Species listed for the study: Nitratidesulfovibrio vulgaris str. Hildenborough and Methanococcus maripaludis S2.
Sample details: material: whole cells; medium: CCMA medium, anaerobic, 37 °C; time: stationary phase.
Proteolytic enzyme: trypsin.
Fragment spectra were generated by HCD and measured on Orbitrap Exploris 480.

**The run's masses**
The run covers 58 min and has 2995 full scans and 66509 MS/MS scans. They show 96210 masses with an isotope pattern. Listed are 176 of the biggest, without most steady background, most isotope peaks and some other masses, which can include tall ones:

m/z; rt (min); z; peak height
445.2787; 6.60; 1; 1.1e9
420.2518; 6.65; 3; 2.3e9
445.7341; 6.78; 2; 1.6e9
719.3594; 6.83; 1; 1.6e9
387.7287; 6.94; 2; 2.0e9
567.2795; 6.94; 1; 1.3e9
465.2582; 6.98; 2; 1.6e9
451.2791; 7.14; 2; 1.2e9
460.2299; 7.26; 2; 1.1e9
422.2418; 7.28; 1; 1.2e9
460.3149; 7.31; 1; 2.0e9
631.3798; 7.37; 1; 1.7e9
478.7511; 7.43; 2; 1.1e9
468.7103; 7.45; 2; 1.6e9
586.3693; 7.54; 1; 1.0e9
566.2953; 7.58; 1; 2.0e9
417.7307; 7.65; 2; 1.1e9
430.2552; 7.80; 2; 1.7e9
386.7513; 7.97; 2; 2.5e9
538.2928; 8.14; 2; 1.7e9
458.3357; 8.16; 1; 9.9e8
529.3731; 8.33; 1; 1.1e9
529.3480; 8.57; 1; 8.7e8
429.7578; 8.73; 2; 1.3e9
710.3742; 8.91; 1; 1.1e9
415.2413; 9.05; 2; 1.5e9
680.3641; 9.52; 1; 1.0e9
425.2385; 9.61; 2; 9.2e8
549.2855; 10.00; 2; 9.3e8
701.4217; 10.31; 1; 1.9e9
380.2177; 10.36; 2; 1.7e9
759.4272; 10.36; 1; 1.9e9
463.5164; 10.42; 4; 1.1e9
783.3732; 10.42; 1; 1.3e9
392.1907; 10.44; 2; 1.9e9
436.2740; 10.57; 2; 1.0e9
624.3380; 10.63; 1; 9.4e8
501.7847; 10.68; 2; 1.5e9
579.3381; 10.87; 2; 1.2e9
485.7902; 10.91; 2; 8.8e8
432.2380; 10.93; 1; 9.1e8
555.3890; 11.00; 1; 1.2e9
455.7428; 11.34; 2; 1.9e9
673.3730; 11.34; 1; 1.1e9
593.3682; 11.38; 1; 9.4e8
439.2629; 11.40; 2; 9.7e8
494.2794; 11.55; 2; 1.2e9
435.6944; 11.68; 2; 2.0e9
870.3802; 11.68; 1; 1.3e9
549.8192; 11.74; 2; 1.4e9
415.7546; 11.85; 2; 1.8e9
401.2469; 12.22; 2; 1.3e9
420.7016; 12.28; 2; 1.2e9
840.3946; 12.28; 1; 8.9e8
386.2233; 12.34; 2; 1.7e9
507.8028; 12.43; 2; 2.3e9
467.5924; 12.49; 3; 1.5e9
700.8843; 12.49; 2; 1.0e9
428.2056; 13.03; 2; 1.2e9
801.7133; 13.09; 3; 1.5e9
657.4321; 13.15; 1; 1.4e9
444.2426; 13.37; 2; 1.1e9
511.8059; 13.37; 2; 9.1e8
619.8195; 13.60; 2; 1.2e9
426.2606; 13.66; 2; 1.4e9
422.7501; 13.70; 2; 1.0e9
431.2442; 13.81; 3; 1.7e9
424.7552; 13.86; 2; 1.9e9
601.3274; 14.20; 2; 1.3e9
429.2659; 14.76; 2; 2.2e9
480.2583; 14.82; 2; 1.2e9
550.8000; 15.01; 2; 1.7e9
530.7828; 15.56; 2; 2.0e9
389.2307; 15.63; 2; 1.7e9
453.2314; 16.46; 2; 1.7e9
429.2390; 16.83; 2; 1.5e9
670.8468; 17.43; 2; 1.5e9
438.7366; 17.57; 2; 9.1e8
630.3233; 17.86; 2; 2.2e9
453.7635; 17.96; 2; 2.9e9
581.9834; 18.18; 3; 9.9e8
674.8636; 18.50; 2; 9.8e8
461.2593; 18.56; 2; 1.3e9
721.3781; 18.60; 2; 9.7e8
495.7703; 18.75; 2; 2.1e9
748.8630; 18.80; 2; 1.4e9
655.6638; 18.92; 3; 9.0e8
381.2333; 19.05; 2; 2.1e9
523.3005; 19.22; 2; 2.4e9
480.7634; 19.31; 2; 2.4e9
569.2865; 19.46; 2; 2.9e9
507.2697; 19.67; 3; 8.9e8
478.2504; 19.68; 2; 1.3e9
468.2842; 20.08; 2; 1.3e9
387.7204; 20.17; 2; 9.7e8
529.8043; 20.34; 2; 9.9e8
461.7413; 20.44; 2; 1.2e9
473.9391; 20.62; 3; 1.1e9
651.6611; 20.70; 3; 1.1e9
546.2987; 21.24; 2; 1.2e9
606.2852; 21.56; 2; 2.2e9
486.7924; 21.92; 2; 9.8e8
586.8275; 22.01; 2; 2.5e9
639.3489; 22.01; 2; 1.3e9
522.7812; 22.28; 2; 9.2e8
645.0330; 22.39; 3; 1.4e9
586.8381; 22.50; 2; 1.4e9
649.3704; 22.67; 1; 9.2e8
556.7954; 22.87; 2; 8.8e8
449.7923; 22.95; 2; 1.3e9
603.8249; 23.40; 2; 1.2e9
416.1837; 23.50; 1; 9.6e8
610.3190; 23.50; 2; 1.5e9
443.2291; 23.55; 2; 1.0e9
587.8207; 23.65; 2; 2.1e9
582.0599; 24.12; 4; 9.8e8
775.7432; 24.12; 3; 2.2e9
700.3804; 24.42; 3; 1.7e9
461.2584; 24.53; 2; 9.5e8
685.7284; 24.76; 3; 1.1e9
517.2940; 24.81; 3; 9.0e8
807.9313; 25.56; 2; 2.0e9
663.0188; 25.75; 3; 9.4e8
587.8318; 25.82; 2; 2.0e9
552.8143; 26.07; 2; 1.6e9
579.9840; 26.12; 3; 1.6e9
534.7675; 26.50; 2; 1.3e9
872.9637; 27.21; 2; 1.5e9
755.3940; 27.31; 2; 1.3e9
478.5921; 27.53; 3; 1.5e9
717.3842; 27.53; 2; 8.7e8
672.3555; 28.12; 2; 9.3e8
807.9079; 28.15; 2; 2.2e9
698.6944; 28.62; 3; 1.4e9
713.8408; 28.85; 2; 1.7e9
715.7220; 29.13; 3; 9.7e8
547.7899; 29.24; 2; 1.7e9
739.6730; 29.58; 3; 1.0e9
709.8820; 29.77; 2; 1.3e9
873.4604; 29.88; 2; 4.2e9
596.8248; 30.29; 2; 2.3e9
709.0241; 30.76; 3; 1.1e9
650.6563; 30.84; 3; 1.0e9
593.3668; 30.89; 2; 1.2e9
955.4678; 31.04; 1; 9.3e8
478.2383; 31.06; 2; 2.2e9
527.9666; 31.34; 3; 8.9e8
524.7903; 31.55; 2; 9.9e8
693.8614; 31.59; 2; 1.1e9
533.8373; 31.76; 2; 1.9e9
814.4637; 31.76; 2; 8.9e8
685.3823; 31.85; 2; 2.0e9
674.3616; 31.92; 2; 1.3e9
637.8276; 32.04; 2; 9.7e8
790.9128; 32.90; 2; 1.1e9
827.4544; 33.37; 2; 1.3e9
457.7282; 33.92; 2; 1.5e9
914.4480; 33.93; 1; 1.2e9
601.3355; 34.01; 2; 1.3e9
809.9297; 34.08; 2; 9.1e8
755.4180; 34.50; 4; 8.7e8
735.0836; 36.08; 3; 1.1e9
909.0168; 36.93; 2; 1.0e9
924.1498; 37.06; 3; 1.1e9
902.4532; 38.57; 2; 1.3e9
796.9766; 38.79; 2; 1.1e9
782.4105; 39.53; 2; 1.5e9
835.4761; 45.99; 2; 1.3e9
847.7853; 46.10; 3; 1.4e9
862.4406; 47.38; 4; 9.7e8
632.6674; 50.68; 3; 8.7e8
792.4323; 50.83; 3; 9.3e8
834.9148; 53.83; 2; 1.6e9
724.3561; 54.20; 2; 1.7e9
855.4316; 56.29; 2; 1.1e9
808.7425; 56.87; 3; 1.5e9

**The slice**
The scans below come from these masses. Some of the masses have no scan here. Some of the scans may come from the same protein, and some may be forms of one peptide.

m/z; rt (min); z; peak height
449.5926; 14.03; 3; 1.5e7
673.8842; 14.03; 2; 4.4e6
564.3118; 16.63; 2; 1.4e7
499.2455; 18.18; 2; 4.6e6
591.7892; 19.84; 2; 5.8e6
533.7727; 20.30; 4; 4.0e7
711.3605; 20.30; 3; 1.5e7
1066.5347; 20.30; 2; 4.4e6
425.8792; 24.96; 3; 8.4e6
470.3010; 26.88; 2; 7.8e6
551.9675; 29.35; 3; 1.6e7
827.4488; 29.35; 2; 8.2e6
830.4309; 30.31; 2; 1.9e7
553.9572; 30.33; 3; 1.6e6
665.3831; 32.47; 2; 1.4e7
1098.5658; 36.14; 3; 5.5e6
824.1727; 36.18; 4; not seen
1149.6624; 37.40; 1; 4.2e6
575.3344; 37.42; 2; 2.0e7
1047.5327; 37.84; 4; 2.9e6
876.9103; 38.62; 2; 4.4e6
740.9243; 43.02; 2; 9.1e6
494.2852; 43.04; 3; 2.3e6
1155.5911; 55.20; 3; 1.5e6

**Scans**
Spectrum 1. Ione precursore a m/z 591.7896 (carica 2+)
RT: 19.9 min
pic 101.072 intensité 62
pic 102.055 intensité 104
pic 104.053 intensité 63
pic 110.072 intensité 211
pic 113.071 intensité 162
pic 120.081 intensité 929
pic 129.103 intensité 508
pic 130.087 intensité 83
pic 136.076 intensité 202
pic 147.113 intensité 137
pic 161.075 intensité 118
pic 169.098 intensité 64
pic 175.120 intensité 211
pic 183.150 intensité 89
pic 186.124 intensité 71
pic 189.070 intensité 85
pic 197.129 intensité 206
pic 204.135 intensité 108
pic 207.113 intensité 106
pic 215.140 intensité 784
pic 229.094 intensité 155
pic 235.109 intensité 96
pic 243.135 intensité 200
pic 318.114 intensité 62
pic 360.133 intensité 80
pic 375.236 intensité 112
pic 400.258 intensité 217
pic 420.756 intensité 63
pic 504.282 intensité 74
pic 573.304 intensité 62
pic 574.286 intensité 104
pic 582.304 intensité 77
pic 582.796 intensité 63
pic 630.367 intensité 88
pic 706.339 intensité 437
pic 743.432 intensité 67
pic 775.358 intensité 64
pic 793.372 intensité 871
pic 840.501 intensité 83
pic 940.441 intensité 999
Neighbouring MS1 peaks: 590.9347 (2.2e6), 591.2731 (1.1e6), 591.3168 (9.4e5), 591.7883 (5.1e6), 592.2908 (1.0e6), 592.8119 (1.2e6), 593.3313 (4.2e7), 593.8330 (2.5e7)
Top candidate: EIFSDSETVR [near certain, 99%]
Source protein: Energy-coupling factor transporter ATP-binding protein EcfA (ecfA, Q6LX68, Methanococcus maripaludis)
Fragment annotation:
102.06,a1
120.08,imm F
175.12,y1
207.11,int. FS-CO
215.14,a2
235.11,int. FS
243.14,b2
375.24,y3
504.28,y4
573.30,y5-H2O
574.29,y5-NH3
706.34,y6
775.36,y7-H2O
793.37,y7
940.44,y8

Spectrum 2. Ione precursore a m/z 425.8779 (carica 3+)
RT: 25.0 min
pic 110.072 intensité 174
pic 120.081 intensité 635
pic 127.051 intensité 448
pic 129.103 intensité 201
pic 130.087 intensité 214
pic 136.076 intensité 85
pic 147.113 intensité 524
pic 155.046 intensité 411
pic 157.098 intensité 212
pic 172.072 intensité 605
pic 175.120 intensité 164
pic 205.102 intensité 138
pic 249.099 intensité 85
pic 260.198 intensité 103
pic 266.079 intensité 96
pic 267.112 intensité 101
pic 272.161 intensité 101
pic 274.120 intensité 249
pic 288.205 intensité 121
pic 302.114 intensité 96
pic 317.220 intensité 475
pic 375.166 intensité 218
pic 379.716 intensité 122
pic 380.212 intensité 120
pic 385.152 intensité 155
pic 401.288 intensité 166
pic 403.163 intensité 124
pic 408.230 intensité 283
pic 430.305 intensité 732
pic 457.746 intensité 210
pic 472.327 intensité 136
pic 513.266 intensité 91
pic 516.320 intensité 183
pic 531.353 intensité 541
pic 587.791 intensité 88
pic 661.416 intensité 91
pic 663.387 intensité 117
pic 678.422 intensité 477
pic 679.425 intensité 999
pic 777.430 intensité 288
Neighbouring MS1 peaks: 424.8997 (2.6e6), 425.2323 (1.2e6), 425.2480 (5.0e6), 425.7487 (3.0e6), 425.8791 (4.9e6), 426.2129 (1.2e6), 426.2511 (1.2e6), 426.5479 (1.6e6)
Top candidate: TMEHNFDILR [near certain, 99%]
Source protein: Dihydropteroate synthase (folP, Q72CK4, Nitratidesulfovibrio vulgaris)
Fragment annotation:
110.07,imm H
120.08,imm F
175.12,y1
205.10,a2
288.21,y2
380.21,y6-H2O^2
401.29,y3
457.75,y7^2
513.27,y8-H2O^2
516.32,y4
587.79,y9^2
663.39,y5
777.43,y6

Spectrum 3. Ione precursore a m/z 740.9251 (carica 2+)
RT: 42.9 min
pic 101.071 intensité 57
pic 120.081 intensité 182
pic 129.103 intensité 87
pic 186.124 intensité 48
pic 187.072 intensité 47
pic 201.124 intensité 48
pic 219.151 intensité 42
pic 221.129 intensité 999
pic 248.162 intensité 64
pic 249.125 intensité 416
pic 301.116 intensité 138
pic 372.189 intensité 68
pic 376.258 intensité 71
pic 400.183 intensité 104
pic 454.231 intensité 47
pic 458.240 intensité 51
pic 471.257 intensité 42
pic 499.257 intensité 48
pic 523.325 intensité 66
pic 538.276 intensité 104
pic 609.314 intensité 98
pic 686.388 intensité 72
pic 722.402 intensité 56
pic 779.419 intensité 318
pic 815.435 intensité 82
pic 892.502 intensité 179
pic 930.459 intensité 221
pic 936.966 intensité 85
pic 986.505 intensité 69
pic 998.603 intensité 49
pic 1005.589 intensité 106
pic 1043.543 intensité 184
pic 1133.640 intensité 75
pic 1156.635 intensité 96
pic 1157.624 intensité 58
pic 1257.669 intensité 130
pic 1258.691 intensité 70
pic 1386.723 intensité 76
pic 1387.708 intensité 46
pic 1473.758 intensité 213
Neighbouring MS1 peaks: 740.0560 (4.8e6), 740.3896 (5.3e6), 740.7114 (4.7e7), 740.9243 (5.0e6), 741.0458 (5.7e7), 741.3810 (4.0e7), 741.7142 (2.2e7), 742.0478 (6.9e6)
Top candidate: SLFGALLGLAPHER [near certain, 99%]
Source protein: Dihydropteroate synthase (folP, Q72CK4, Nitratidesulfovibrio vulgaris)
Fragment annotation:
120.08,imm F
201.12,b2
458.24,b5-H2O
538.28,y4
609.31,y5
722.40,y6
779.42,y7
892.50,y8
1005.59,y9
1133.64,y11

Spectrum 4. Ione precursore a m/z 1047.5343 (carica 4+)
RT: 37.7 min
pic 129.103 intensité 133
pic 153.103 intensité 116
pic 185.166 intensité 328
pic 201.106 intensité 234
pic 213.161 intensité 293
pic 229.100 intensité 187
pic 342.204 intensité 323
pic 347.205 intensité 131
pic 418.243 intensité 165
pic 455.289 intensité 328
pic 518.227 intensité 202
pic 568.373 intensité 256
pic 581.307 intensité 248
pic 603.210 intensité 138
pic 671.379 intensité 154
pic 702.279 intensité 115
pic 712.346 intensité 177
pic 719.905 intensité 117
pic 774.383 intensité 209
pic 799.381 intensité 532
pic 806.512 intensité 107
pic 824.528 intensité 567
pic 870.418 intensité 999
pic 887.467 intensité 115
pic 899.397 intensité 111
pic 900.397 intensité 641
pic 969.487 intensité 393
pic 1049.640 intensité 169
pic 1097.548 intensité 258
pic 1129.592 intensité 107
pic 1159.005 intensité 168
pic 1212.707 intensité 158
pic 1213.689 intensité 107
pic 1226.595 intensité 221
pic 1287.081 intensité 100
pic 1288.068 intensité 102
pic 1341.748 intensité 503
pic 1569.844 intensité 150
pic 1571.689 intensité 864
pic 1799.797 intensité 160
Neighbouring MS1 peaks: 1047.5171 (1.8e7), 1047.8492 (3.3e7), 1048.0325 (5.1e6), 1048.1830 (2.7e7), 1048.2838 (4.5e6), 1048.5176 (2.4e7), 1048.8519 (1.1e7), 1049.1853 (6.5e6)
Top candidate: no confident match

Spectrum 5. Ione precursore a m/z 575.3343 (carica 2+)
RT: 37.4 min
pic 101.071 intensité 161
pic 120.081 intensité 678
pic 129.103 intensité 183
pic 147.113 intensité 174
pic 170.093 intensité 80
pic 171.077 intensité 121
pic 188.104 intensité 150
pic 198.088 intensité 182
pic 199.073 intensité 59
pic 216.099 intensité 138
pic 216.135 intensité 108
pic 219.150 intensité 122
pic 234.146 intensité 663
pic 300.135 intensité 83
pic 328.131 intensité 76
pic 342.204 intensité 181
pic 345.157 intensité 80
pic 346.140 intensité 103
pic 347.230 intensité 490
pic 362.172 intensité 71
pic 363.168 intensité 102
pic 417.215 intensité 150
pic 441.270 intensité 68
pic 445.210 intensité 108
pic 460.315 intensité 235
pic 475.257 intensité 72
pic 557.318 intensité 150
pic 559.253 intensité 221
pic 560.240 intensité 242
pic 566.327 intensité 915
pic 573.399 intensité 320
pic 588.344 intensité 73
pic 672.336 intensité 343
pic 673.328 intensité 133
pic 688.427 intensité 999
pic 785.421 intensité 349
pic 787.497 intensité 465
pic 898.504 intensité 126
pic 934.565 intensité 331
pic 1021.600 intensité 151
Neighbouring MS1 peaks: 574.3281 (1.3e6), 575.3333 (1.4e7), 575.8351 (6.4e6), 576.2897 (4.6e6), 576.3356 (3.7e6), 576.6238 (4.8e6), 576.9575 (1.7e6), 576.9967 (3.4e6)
Top candidate: QSFVDLIISK [near certain, 99%]
Source protein: Pyridoxamine 5'-phosphate oxidase (MMP0852, Q6LYX7, Methanococcus maripaludis)
Fragment annotation:
101.07,a1
120.08,imm F
129.10,y1-H2O
147.11,y1
188.10,a2
198.09,b2-H2O
199.07,b2-NH3
216.10,b2
216.14,y2-H2O
234.15,y2
342.20,int. DLI
345.16,b3-H2O
346.14,b3-NH3
347.23,y3
362.17,int. FVD
363.17,b3
441.27,int. VDLI
445.21,b4-NH3
460.32,y4
475.26,int. FVDL
559.25,b5-H2O
560.24,b5-NH3
566.33,precursor-H2O^2
573.40,y5
672.34,b6-H2O
673.33,b6-NH3
688.43,y6
785.42,b7-H2O
787.50,y7
898.50,b8-H2O
934.57,y8
1021.60,y9

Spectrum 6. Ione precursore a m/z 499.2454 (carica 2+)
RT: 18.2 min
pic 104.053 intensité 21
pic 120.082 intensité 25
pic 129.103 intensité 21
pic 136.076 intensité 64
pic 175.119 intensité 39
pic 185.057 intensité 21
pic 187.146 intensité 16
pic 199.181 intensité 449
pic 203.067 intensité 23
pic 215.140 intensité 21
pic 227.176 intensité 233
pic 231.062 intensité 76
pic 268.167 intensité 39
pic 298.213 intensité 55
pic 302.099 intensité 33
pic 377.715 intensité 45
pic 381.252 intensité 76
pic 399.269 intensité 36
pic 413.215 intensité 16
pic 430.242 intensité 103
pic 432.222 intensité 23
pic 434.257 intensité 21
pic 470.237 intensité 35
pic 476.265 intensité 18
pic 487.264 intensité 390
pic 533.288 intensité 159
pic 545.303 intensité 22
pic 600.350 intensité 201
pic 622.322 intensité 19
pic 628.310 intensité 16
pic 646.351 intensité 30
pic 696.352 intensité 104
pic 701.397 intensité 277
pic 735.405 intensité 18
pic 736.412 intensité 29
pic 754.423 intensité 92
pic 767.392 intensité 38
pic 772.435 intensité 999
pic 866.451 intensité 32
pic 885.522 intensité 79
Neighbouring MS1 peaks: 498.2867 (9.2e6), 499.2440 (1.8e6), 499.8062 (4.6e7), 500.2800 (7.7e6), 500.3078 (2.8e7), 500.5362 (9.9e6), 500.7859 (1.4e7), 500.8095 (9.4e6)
Top candidate: MGYTIGEAR [very likely, 90%]
Source protein: Energy-coupling factor transporter ATP-binding protein EcfA (ecfA, Q6LX68, Methanococcus maripaludis)
Fragment annotation:
104.05,imm M
136.08,imm Y
175.12,y1
432.22,y4
545.30,y5
646.35,y6
866.45,y8
Further peaks fit a co-eluting peptide: IIATIGPASR [z=2] - b2 227.18, b3 298.21, y4 430.24, y5 487.26, y6 600.35, y7 701.40, y8 772.44, y9 885.52

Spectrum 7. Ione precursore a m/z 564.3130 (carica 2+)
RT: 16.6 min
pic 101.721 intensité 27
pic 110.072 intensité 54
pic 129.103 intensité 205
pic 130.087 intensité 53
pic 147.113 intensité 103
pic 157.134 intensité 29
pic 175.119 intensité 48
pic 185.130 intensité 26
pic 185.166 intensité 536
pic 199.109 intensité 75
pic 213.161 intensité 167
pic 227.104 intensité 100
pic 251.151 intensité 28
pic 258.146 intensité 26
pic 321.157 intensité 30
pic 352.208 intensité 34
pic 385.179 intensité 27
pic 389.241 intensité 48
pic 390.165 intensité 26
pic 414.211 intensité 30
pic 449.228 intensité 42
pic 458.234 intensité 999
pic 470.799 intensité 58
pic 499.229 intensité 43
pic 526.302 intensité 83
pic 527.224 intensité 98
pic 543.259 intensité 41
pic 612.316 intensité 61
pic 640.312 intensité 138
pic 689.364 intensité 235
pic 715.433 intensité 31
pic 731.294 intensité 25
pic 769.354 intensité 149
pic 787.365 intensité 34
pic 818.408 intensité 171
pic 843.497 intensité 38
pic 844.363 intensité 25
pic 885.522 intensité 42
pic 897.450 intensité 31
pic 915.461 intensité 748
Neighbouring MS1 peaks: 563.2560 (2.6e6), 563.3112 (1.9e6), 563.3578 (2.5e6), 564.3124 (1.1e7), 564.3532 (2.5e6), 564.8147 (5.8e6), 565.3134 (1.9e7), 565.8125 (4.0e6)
Top candidate: IVPEYHLEK [near certain, 99%]
Source protein: Pyridoxamine 5'-phosphate oxidase (MMP0852, Q6LYX7, Methanococcus maripaludis)
Fragment annotation:
110.07,imm H
129.10,y1-H2O
130.09,y1-NH3
147.11,y1
185.17,a2
199.11,int. PE-CO
213.16,b2
227.10,int. PE
251.15,int. HL
258.15,y2-H2O
389.24,y3
390.17,int. PEY
449.23,y7-H2O^2
458.23,y7^2
526.30,y4
527.22,int. PEYH
543.26,int. EYHL
640.31,int. PEYHL
689.36,y5
769.35,int. PEYHLE
818.41,y6
897.45,y7-H2O
915.46,y7

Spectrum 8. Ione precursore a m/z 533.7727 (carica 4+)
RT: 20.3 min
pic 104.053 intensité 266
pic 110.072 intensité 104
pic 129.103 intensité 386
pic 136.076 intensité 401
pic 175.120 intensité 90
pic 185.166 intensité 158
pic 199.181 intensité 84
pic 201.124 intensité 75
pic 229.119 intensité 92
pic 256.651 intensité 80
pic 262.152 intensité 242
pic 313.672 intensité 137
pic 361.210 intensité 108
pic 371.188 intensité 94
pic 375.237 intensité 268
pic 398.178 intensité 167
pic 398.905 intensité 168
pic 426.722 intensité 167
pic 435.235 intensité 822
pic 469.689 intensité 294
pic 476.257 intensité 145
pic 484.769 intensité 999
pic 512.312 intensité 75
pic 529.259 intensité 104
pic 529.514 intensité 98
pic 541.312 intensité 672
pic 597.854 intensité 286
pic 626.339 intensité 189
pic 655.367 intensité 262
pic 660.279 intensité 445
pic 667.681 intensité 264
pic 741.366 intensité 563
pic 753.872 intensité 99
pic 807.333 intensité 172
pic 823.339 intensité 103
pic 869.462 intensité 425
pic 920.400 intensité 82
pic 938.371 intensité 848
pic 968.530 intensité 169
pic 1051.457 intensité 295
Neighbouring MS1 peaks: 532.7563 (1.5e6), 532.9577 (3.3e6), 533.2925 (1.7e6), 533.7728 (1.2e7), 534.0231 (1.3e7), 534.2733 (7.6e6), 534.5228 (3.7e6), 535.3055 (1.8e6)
Top candidate: MNREEYDLLVKDNHISR [near certain, 99%]
Source protein: Pyridoxamine 5'-phosphate oxidase (MMP0852, Q6LYX7, Methanococcus maripaludis)
Fragment annotation:
104.05,imm M
110.07,imm H
136.08,imm Y
175.12,y1
201.12,int. IS
229.12,int. DL
256.65,y4^2
262.15,y2
313.67,y5^2
361.21,y9^3
371.19,y6^2
375.24,y3
398.91,y10^3
426.72,y7-NH3^2
435.24,y7^2
469.69,b7^2
476.26,y8-NH3^2
484.77,y8^2
529.51,precursor-NH3^4
541.31,y9^2
597.85,y10^2
626.34,y5
655.37,y11^2
660.28,b5
667.68,y16^3
741.37,y6
753.87,b12^2
823.34,b6
869.46,y7
938.37,b7
968.53,y8
1051.46,b8

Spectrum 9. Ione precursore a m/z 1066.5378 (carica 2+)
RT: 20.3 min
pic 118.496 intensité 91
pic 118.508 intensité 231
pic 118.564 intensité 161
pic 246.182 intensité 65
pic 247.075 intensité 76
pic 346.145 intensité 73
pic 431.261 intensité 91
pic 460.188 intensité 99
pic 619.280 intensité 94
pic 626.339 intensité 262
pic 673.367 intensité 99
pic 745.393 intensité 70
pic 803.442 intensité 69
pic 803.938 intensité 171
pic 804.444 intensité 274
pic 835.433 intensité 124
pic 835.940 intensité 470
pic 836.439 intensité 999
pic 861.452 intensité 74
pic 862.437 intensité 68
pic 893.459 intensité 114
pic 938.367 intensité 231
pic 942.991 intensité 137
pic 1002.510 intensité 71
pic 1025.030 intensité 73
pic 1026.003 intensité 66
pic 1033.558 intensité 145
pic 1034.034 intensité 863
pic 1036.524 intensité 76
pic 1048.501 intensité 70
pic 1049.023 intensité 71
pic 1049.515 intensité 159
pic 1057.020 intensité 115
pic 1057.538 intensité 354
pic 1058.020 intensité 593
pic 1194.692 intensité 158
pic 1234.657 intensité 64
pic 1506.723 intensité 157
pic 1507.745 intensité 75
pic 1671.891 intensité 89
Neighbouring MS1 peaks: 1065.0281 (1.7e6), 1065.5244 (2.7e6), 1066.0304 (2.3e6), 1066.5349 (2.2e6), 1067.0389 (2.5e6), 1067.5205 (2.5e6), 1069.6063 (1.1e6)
Top candidate: MNREEYDLLVKDNHISR [toss-up, 60%]
Source protein: Pyridoxamine 5'-phosphate oxidase (MMP0852, Q6LYX7, Methanococcus maripaludis), if the peptide is right
Fragment annotation:
626.34,y5
938.37,b7
1057.54,precursor-H2O^2
1058.02,precursor-NH3^2
1194.69,y10
1506.72,b12

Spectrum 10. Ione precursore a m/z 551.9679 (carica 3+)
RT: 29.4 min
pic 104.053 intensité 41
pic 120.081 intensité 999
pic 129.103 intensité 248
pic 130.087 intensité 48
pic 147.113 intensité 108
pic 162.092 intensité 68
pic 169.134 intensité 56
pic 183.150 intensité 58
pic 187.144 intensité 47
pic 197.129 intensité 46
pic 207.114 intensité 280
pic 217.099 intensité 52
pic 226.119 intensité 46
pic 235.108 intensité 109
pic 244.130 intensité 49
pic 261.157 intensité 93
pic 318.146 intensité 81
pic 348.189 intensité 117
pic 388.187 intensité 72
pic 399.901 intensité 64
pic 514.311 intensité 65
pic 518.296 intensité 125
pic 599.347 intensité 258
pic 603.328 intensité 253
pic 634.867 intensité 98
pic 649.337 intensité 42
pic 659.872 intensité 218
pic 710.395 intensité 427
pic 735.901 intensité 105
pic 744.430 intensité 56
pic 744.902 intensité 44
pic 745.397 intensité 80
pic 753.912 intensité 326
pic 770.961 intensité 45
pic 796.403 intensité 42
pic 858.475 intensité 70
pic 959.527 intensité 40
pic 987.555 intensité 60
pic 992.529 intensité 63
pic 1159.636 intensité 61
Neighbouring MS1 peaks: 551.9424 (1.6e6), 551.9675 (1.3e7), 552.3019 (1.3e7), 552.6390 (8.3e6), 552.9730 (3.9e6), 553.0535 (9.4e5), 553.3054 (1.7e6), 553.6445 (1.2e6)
Top candidate: FSTLGRPVFMGLSNK [near certain, 99%]
Source protein: Dihydropteroate synthase (folP, Q72CK4, Nitratidesulfovibrio vulgaris)
Fragment annotation:
104.05,imm M
120.08,imm F
129.10,y1-H2O
130.09,y1-NH3
147.11,y1
169.13,int. PV-CO
197.13,int. PV
207.11,a2
217.10,b2-H2O
235.11,b2
244.13,y2-NH3
261.16,y2
318.15,b3-H2O
348.19,y3
518.30,y5
603.33,y11^2
649.34,y6
659.87,y12^2
710.40,y13^2
744.90,y14-H2O^2
753.91,y14^2
796.40,y7
992.53,y9

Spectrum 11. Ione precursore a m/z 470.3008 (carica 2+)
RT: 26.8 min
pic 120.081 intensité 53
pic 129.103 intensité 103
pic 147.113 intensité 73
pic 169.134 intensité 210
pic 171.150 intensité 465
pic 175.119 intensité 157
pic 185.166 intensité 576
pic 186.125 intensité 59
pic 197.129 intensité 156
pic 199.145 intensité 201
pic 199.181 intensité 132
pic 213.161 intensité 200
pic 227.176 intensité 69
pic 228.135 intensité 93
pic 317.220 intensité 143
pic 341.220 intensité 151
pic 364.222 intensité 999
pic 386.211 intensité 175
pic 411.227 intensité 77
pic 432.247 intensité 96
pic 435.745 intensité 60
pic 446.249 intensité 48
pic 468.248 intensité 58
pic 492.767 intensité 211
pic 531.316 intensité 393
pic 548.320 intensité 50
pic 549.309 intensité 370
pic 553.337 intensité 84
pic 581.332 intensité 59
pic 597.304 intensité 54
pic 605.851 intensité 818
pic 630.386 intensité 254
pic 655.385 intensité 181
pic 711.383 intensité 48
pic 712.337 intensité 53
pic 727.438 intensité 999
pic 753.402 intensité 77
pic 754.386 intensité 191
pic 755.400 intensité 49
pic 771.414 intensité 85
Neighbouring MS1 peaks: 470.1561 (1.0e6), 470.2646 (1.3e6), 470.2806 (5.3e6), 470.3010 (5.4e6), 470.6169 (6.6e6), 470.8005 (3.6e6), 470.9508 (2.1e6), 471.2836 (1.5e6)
Top candidate: VLPVVDGLK [near certain, 99%]
Source protein: Dihydropteroate synthase (folP, Q72CK4, Nitratidesulfovibrio vulgaris)
Fragment annotation:
129.10,y1-H2O
147.11,y1
169.13,int. PV-CO
171.15,int. VV-CO
185.17,a2
197.13,int. PV
199.15,int. VV
213.16,b2
317.22,y3
364.22,y7^2
411.23,int. PVVD
432.25,y4
468.25,int. PVVDG
531.32,y5
581.33,int. PVVDGL
630.39,y6
727.44,y7

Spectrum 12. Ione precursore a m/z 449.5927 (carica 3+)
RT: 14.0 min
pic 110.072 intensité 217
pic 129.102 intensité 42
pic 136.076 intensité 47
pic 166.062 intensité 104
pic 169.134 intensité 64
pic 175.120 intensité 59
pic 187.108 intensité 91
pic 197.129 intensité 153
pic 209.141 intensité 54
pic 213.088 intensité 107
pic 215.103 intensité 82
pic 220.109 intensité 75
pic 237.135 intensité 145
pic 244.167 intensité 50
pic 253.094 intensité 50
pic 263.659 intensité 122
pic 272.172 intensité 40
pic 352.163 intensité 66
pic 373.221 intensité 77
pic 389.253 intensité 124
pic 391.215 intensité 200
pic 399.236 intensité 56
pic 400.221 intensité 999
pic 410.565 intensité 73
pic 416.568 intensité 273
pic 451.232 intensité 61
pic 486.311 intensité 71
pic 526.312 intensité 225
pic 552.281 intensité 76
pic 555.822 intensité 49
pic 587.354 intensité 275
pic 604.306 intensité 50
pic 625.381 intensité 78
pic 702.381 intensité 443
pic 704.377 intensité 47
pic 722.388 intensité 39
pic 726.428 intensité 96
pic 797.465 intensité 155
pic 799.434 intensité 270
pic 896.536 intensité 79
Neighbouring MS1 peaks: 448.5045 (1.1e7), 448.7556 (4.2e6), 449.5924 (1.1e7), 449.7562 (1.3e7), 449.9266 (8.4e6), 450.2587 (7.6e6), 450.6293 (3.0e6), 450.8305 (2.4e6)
Top candidate: VHDVVATVHTLR [near certain, 99%]
Source protein: Dihydropteroate synthase (folP, Q72CK4, Nitratidesulfovibrio vulgaris)
Fragment annotation:
110.07,imm H
175.12,y1
209.14,a2
237.14,b2
263.66,y4^2
352.16,b3
389.25,y3
399.24,y7^2
416.57,y11^3
451.23,b4
526.31,y4
555.82,y10^2
625.38,y5
704.38,b7-H2O
722.39,b7
726.43,y6
797.47,y7
896.54,y8
Further peaks fit a co-eluting peptide: VPDTLTPR [z=2] - b2 197.13, y2 272.17, y3 373.22, y5 587.35, y6 702.38, y7 799.43

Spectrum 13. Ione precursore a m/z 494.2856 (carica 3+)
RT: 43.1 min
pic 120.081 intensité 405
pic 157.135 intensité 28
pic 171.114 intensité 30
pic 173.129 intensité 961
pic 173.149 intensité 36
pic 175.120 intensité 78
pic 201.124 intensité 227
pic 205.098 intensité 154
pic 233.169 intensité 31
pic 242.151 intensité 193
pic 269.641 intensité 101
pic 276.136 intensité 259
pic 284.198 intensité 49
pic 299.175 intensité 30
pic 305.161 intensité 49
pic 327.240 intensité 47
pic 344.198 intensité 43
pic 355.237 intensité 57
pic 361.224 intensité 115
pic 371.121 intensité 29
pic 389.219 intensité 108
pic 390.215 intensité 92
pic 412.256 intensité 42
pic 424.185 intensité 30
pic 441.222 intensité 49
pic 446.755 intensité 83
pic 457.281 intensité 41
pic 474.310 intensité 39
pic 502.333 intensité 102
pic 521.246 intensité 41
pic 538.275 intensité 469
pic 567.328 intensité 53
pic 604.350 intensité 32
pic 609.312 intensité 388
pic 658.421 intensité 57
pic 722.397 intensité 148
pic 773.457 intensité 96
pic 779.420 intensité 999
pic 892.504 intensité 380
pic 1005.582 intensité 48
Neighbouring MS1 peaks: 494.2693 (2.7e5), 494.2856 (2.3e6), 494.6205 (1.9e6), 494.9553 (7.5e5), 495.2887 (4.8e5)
Same neutral mass as scan 3, in a different charge state and at about the same time. The peaks in common include scan 3's b2, y4, y5, y6, y7, y8 and y9.
Top candidate: SLFGALLGLAPHER [near certain, 99%]
Source protein: Dihydropteroate synthase (folP, Q72CK4, Nitratidesulfovibrio vulgaris)
Fragment annotation:
120.08,imm F
171.11,int. LG
173.13,a2
175.12,y1
201.12,b2
205.10,int. FG
242.15,int. GAL
269.64,y4^2
276.14,int. FGA
284.20,int. LLG
305.16,y5^2
355.24,int. GALL
389.22,int. LFGA
390.22,y7^2
441.22,y3
446.76,y8^2
521.25,y4-NH3
538.28,y4
567.33,y11^2
609.31,y5
722.40,y6
779.42,y7
892.50,y8
1005.58,y9

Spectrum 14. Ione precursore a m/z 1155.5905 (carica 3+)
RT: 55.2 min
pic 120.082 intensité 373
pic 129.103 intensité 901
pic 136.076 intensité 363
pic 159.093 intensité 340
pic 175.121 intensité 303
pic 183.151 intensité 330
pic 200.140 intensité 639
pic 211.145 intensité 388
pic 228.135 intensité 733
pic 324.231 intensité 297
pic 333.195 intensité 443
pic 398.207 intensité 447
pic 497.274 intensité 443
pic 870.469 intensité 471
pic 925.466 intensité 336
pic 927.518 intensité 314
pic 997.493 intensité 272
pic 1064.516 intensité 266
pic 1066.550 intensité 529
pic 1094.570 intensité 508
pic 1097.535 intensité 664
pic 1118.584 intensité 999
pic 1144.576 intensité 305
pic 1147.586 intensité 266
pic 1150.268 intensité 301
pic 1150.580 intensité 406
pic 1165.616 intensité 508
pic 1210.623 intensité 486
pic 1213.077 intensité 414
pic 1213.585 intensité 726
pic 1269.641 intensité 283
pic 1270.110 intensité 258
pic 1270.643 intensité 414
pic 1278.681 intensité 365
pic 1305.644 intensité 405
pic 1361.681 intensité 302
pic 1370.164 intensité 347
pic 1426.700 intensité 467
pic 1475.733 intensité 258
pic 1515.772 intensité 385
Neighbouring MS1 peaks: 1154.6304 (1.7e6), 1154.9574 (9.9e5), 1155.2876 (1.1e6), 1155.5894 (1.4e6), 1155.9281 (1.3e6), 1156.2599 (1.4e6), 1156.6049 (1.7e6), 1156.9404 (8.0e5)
Top candidate: NLSTVVLEALGQNPDEPVENLITADNTYVWK and a sodium ion in place of a proton (+21.982 Da), position not fixed by the fragments [toss-up, 40%]
Source protein: Pyridoxamine 5'-phosphate oxidase (MMP0852, Q6LYX7, Methanococcus maripaludis), if the peptide is right
Fragment annotation:
129.10,y1-H2O
136.08,imm Y
159.09,imm W
200.14,a2
228.14,b2
333.20,y2
398.21,b4-H2O
497.27,b5-H2O
925.47,y7
927.52,b9
1097.54,y9
1210.62,y10
1213.08,y21^2
1213.59,y21^2 M+1
1269.64,y22^2
1475.73,y26^2

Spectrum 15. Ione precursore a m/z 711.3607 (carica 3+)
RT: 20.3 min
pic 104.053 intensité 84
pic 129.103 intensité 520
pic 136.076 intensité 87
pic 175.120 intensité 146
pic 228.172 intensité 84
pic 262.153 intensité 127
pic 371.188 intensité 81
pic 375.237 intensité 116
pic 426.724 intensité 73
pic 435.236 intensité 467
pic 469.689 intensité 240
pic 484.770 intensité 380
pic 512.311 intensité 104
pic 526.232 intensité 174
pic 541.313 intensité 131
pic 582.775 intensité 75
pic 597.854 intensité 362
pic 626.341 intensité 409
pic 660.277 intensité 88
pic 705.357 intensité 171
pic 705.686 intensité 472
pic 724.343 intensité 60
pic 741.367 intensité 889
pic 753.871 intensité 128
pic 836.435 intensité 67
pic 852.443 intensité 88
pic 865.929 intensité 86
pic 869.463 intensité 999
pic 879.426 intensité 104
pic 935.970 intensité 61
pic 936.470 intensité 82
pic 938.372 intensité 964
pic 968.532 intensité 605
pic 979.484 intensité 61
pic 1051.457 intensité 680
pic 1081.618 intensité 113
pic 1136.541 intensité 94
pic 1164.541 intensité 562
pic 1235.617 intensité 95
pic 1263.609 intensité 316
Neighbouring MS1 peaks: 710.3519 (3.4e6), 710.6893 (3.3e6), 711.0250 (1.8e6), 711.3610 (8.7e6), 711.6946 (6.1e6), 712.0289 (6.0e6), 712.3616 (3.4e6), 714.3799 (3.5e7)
The same neutral mass as scan 8, in a different charge state and at about the same time. Recurring here: that scan's y6, y6^2, y7, y7^2, y8, y8^2, y9^2 and y10^2.
Top candidate: MNREEYDLLVKDNHISR [near certain, 99%]
Source protein: Pyridoxamine 5'-phosphate oxidase (MMP0852, Q6LYX7, Methanococcus maripaludis)
Fragment annotation:
104.05,imm M
136.08,imm Y
175.12,y1
228.17,int. VK
262.15,y2
371.19,y6^2
375.24,y3
426.72,y7-NH3^2
435.24,y7^2
469.69,b7^2
484.77,y8^2
526.23,b8^2
541.31,y9^2
582.78,b9^2
597.85,y10^2
626.34,y5
660.28,b5
705.36,precursor-H2O^3
705.69,precursor-NH3^3
724.34,y6-NH3
741.37,y6
753.87,b12^2
852.44,y7-NH3
869.46,y7
879.43,b14^2
935.97,b15^2
936.47,b15^2 M+1
938.37,b7
968.53,y8
979.48,b16^2
1051.46,b8
1081.62,y9
1136.54,a9
1164.54,b9
1235.62,a10
1263.61,b10

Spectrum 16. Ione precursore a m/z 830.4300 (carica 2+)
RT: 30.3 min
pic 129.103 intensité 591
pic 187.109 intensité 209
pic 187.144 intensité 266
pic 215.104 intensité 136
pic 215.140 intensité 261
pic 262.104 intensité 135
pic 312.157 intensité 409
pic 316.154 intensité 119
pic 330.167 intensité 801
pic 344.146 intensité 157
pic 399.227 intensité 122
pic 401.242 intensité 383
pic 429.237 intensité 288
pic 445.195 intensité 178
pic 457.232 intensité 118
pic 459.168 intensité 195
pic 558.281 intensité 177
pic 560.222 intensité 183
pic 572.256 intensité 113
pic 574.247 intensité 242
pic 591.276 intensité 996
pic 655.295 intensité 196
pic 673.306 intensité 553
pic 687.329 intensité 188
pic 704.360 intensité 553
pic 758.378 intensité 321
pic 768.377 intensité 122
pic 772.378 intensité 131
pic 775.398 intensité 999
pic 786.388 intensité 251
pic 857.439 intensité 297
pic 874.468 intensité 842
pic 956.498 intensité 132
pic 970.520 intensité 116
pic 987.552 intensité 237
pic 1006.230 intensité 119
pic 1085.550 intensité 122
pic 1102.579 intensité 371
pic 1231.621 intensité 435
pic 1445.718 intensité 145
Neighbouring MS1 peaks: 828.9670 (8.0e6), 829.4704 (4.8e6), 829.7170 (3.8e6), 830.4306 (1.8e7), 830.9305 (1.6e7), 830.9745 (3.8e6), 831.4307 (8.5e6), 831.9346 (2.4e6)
Top candidate: LTDVEDIVALKNSNE [near certain, 99%]
Source protein: Pyridoxamine 5'-phosphate oxidase (MMP0852, Q6LYX7, Methanococcus maripaludis)
Fragment annotation:
187.11,int. DV-CO
187.14,a2
215.10,int. DV
215.14,b2
262.10,y2
312.16,b3-H2O
316.15,int. TDV
330.17,b3
344.15,int. DVE
399.23,int. DIVA
401.24,a4
429.24,b4
445.20,int. TDVE
457.23,int. VEDI
558.28,b5
574.25,y5-NH3
591.28,y5
655.30,b6-H2O
673.31,b6
687.33,y6-NH3
704.36,y6
758.38,y7-NH3
768.38,b7-H2O
775.40,y7
786.39,b7
857.44,y8-NH3
874.47,y8
956.50,b9
970.52,y9-NH3
987.55,y9
1085.55,y10-NH3
1102.58,y10
1231.62,y11
1445.72,y13

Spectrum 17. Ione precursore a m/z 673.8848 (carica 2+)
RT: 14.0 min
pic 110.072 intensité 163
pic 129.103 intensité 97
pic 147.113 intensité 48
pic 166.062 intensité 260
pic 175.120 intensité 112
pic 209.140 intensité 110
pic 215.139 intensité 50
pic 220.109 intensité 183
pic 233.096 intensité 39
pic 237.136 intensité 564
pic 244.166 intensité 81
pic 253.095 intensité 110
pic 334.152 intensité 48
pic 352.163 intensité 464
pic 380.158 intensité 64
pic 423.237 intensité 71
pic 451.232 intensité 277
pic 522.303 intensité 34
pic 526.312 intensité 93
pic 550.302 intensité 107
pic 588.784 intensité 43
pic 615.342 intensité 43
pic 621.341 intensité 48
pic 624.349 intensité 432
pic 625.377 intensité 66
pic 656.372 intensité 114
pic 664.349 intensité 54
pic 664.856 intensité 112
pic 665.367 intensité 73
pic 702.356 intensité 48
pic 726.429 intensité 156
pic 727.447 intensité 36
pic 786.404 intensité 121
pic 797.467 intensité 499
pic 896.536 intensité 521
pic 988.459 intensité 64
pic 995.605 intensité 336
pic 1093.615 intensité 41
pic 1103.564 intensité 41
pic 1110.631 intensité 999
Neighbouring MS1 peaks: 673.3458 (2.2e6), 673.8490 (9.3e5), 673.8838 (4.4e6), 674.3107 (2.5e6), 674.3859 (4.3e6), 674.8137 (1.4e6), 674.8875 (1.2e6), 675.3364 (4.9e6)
The same neutral mass as scan 12, at another charge and at about the same time. Recurring here: that scan's b3, b4, y1, y4, y5, y6, y7 and y8.
Top candidate: VHDVVATVHTLR [near certain, 99%]
Source protein: Dihydropteroate synthase (folP, Q72CK4, Nitratidesulfovibrio vulgaris)
Fragment annotation:
110.07,imm H
175.12,y1
209.14,a2
215.14,int. TL
237.14,b2
253.10,int. HD
334.15,b3-H2O
352.16,b3
423.24,a4
451.23,b4
522.30,a5
526.31,y4
550.30,b5
615.34,y11-H2O^2
621.34,b6
624.35,y11^2
625.38,y5
665.37,precursor-NH3^2
726.43,y6
797.47,y7
896.54,y8
995.61,y9
1093.62,y10-NH3
1110.63,y10

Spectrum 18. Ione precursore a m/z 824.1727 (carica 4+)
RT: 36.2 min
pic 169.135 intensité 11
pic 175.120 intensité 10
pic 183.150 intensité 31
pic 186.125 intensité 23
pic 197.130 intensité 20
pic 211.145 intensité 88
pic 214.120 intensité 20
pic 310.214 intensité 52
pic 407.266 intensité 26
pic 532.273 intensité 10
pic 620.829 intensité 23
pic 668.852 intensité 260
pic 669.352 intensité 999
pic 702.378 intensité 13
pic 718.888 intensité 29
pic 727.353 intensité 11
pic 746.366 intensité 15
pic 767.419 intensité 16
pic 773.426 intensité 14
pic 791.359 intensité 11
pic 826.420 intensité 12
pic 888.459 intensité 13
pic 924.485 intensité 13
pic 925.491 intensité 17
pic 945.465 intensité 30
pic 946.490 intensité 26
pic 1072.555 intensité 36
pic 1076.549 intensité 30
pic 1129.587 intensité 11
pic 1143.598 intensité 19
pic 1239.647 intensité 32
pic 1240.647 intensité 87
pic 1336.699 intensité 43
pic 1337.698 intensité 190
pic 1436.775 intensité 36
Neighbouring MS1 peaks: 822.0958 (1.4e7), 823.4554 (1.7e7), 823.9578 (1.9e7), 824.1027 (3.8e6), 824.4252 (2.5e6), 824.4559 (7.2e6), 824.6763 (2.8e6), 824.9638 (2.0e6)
Top candidate: LVDDGAHILDIGAESSRPYAAPVSLEEELAR [toss-up, 60%]
Source protein: Dihydropteroate synthase (folP, Q72CK4, Nitratidesulfovibrio vulgaris), if the peptide is right
Fragment annotation:
175.12,y1
746.37,y6
946.49,y8
1076.55,b21^2

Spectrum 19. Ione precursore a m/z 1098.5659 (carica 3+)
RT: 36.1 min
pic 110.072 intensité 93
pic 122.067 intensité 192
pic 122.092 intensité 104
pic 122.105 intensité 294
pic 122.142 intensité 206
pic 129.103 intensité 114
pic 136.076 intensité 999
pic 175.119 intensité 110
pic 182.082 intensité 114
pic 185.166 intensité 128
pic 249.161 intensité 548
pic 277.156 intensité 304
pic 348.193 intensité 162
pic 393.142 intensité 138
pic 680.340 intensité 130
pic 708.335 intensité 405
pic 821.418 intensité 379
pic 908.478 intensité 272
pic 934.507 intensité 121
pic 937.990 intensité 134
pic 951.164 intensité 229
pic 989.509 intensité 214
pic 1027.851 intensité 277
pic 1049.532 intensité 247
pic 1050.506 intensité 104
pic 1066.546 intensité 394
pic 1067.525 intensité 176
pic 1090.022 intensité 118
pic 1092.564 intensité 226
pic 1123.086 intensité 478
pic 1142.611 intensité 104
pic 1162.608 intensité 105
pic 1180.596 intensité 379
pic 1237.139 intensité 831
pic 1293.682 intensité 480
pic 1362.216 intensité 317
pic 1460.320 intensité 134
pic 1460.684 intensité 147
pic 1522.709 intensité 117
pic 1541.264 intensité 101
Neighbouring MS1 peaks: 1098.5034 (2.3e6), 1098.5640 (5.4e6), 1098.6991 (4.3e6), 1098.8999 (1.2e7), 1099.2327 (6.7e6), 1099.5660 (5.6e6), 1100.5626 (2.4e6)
Top candidate: LVDDGAHILDIGAESSRPYAAPVSLEEELAR [very likely, 90%]
Source protein: Dihydropteroate synthase (folP, Q72CK4, Nitratidesulfovibrio vulgaris)
Fragment annotation:
110.07,imm H
136.08,imm Y
175.12,y1
185.17,a2
680.34,a7
708.34,b7
821.42,b8
934.51,b9
937.99,y17^2
989.51,y28^3
1027.85,y29^3
1049.53,b10
1066.55,y20^2
1067.53,b21-H2O^2
1092.56,precursor-H2O^3
1123.09,y21^2
1142.61,y10
1162.61,b11
1180.60,y22^2
1237.14,y23^2
1293.68,y24^2
1362.22,y25^2
1541.26,y29^2

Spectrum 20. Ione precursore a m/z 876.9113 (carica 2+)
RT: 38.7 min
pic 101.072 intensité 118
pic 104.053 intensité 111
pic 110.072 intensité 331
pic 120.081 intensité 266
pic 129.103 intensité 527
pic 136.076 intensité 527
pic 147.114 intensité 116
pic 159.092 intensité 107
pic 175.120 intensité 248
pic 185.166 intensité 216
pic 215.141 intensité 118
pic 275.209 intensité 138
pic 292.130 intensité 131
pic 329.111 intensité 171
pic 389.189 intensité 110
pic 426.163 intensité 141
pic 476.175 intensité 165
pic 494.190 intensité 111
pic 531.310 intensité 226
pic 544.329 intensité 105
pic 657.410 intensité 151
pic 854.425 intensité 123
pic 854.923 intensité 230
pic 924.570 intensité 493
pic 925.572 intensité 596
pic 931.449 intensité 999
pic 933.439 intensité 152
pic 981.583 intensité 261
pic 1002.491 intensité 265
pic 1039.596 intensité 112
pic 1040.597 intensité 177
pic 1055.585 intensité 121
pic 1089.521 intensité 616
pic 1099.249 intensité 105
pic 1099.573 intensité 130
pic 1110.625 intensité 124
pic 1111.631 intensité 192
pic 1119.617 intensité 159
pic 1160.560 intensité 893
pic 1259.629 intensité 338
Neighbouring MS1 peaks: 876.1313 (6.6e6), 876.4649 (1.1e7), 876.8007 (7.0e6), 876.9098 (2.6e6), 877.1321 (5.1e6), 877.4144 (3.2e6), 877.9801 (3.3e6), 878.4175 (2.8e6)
Top candidate: unidentified

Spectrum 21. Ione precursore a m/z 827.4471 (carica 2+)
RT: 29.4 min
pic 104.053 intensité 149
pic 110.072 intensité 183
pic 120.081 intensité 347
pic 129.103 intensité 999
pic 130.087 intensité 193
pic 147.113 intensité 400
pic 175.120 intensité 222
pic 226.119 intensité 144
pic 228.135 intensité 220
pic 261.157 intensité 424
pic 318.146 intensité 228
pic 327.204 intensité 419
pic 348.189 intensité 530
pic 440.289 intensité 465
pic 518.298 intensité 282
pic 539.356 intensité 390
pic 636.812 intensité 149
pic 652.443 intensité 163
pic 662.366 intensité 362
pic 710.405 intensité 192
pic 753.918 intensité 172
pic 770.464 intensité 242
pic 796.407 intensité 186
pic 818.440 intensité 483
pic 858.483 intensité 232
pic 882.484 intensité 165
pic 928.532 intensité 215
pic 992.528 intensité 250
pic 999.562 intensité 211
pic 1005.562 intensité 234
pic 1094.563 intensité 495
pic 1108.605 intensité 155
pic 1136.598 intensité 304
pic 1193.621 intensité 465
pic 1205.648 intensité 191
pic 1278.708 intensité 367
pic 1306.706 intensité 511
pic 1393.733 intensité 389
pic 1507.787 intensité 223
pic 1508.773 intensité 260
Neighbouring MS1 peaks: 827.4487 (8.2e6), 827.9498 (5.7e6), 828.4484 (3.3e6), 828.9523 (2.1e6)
Same neutral mass as scan 10, at another charge and at about the same time. Recurring here: scan 10's y1, y2, y3, y5, y7, y9, y13^2 and y14^2.
Top candidate: FSTLGRPVFMGLSNK [near certain, 99%]
Source protein: Dihydropteroate synthase (folP, Q72CK4, Nitratidesulfovibrio vulgaris)
Fragment annotation:
104.05,imm M
120.08,imm F
129.10,y1-H2O
130.09,y1-NH3
147.11,y1
261.16,y2
318.15,b3-H2O
348.19,y3
518.30,y5
662.37,b6
710.41,y13^2
753.92,y14^2
796.41,y7
818.44,precursor-H2O^2
858.48,b8
992.53,y9
1005.56,b9
1108.61,a10
1136.60,b10
1193.62,b11
1205.65,y11
1278.71,a12
1306.71,b12
1393.73,b13
1507.79,b14

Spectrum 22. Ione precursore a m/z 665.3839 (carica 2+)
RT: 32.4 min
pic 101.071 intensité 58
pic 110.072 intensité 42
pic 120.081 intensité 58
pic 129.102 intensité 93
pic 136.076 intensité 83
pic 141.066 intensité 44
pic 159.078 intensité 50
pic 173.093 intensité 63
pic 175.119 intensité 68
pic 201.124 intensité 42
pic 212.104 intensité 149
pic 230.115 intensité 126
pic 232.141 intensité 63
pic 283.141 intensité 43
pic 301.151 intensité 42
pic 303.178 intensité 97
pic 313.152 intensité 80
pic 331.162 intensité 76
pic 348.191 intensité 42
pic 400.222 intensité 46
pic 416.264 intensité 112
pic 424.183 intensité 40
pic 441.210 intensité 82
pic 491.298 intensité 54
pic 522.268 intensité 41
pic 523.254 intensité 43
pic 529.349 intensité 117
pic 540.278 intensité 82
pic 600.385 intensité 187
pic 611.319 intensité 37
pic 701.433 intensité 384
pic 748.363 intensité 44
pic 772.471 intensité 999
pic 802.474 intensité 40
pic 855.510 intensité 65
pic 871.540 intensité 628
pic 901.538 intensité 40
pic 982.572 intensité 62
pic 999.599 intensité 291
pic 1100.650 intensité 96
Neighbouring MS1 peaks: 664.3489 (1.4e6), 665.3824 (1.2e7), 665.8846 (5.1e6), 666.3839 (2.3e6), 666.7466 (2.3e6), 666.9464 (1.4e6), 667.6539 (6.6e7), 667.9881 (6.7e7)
Top candidate: GTATQVATALLAGR [near certain, 99%]
Source protein: Dihydropteroate synthase (folP, Q72CK4, Nitratidesulfovibrio vulgaris)
Fragment annotation:
101.07,imm Q
141.07,b2-H2O
159.08,b2
173.09,int. TA
175.12,y1
212.10,b3-H2O
230.12,b3
232.14,y2
283.14,int. ATQ-H2O
301.15,int. ATQ
303.18,y3
313.15,b4-H2O
331.16,b4
400.22,int. ATQV
416.26,y4
441.21,b5-H2O
491.30,y10-H2O^2
529.35,y5
540.28,b6-H2O
600.39,y6
611.32,b7-H2O
701.43,y7
772.47,y8
871.54,y9
982.57,y10-NH3
999.60,y10
1100.65,y11

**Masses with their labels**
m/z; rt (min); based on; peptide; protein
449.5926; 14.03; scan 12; VHDVVATVHTLR; folP
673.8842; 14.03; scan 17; VHDVVATVHTLR; folP
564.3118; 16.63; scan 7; IVPEYHLEK; Pyridoxamine 5'-phosphate oxidase (Q6LYX7)
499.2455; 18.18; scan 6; MGYTIGEAR; ecfA
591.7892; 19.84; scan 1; EIFSDSETVR; ecfA
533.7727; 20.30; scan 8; MNREEYDLLVKDNHISR; Pyridoxamine 5'-phosphate oxidase (Q6LYX7)
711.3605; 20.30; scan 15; MNREEYDLLVKDNHISR; Pyridoxamine 5'-phosphate oxidase (Q6LYX7)
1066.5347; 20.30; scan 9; MNREEYDLLVKDNHISR (uncertain); Pyridoxamine 5'-phosphate oxidase (Q6LYX7), if the peptide is right
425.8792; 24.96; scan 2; TMEHNFDILR; folP
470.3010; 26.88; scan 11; VLPVVDGLK; folP
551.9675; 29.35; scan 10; FSTLGRPVFMGLSNK; folP
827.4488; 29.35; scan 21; FSTLGRPVFMGLSNK; folP
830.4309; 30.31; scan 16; LTDVEDIVALKNSNE; Pyridoxamine 5'-phosphate oxidase (Q6LYX7)
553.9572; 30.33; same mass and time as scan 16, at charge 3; LTDVEDIVALKNSNE; Pyridoxamine 5'-phosphate oxidase (Q6LYX7)
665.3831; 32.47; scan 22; GTATQVATALLAGR; folP
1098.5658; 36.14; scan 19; LVDDGAHILDIGAESSRPYAAPVSLEEELAR; folP
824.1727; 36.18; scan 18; LVDDGAHILDIGAESSRPYAAPVSLEEELAR (uncertain); folP, if the peptide is right
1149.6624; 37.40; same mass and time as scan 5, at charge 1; QSFVDLIISK; Pyridoxamine 5'-phosphate oxidase (Q6LYX7)
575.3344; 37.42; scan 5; QSFVDLIISK; Pyridoxamine 5'-phosphate oxidase (Q6LYX7)
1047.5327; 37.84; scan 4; unassigned; -
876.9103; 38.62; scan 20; unassigned; -
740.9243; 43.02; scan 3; SLFGALLGLAPHER; folP
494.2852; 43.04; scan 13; SLFGALLGLAPHER; folP
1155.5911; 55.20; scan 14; NLSTVVLEALGQNPDEPVENLITADNTYVWK and a sodium ion in place of a proton (+21.982 Da), position not fixed by the fragments (only a guess); Pyridoxamine 5'-phosphate oxidase (Q6LYX7), if the peptide is right

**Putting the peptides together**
- Scans 1 and 6: 2 peptides of Energy-coupling factor transporter ATP-binding protein EcfA (ecfA, Q6LX68, Methanococcus maripaludis). These scans cover residues 225-234 and 260-268 of its 278 residues.
- Scans 2, 3, 10, 11, 12, 13, 17, 19, 21 and 22: 7 peptides of Dihydropteroate synthase (folP, Q72CK4, Nitratidesulfovibrio vulgaris). These scans cover residues 52-91, 204-213, 218-260 and 267-278 of its 286 residues. Scan 18 may belong here too.
- Scans 5, 7, 8, 15 and 16: 4 peptides of Pyridoxamine 5'-phosphate oxidase (MMP0852, Q6LYX7, Methanococcus maripaludis). These scans cover residues 8-24, 90-98, 104-113 and 145-159 of its 159 residues. Scans 9 and 14 may belong here too.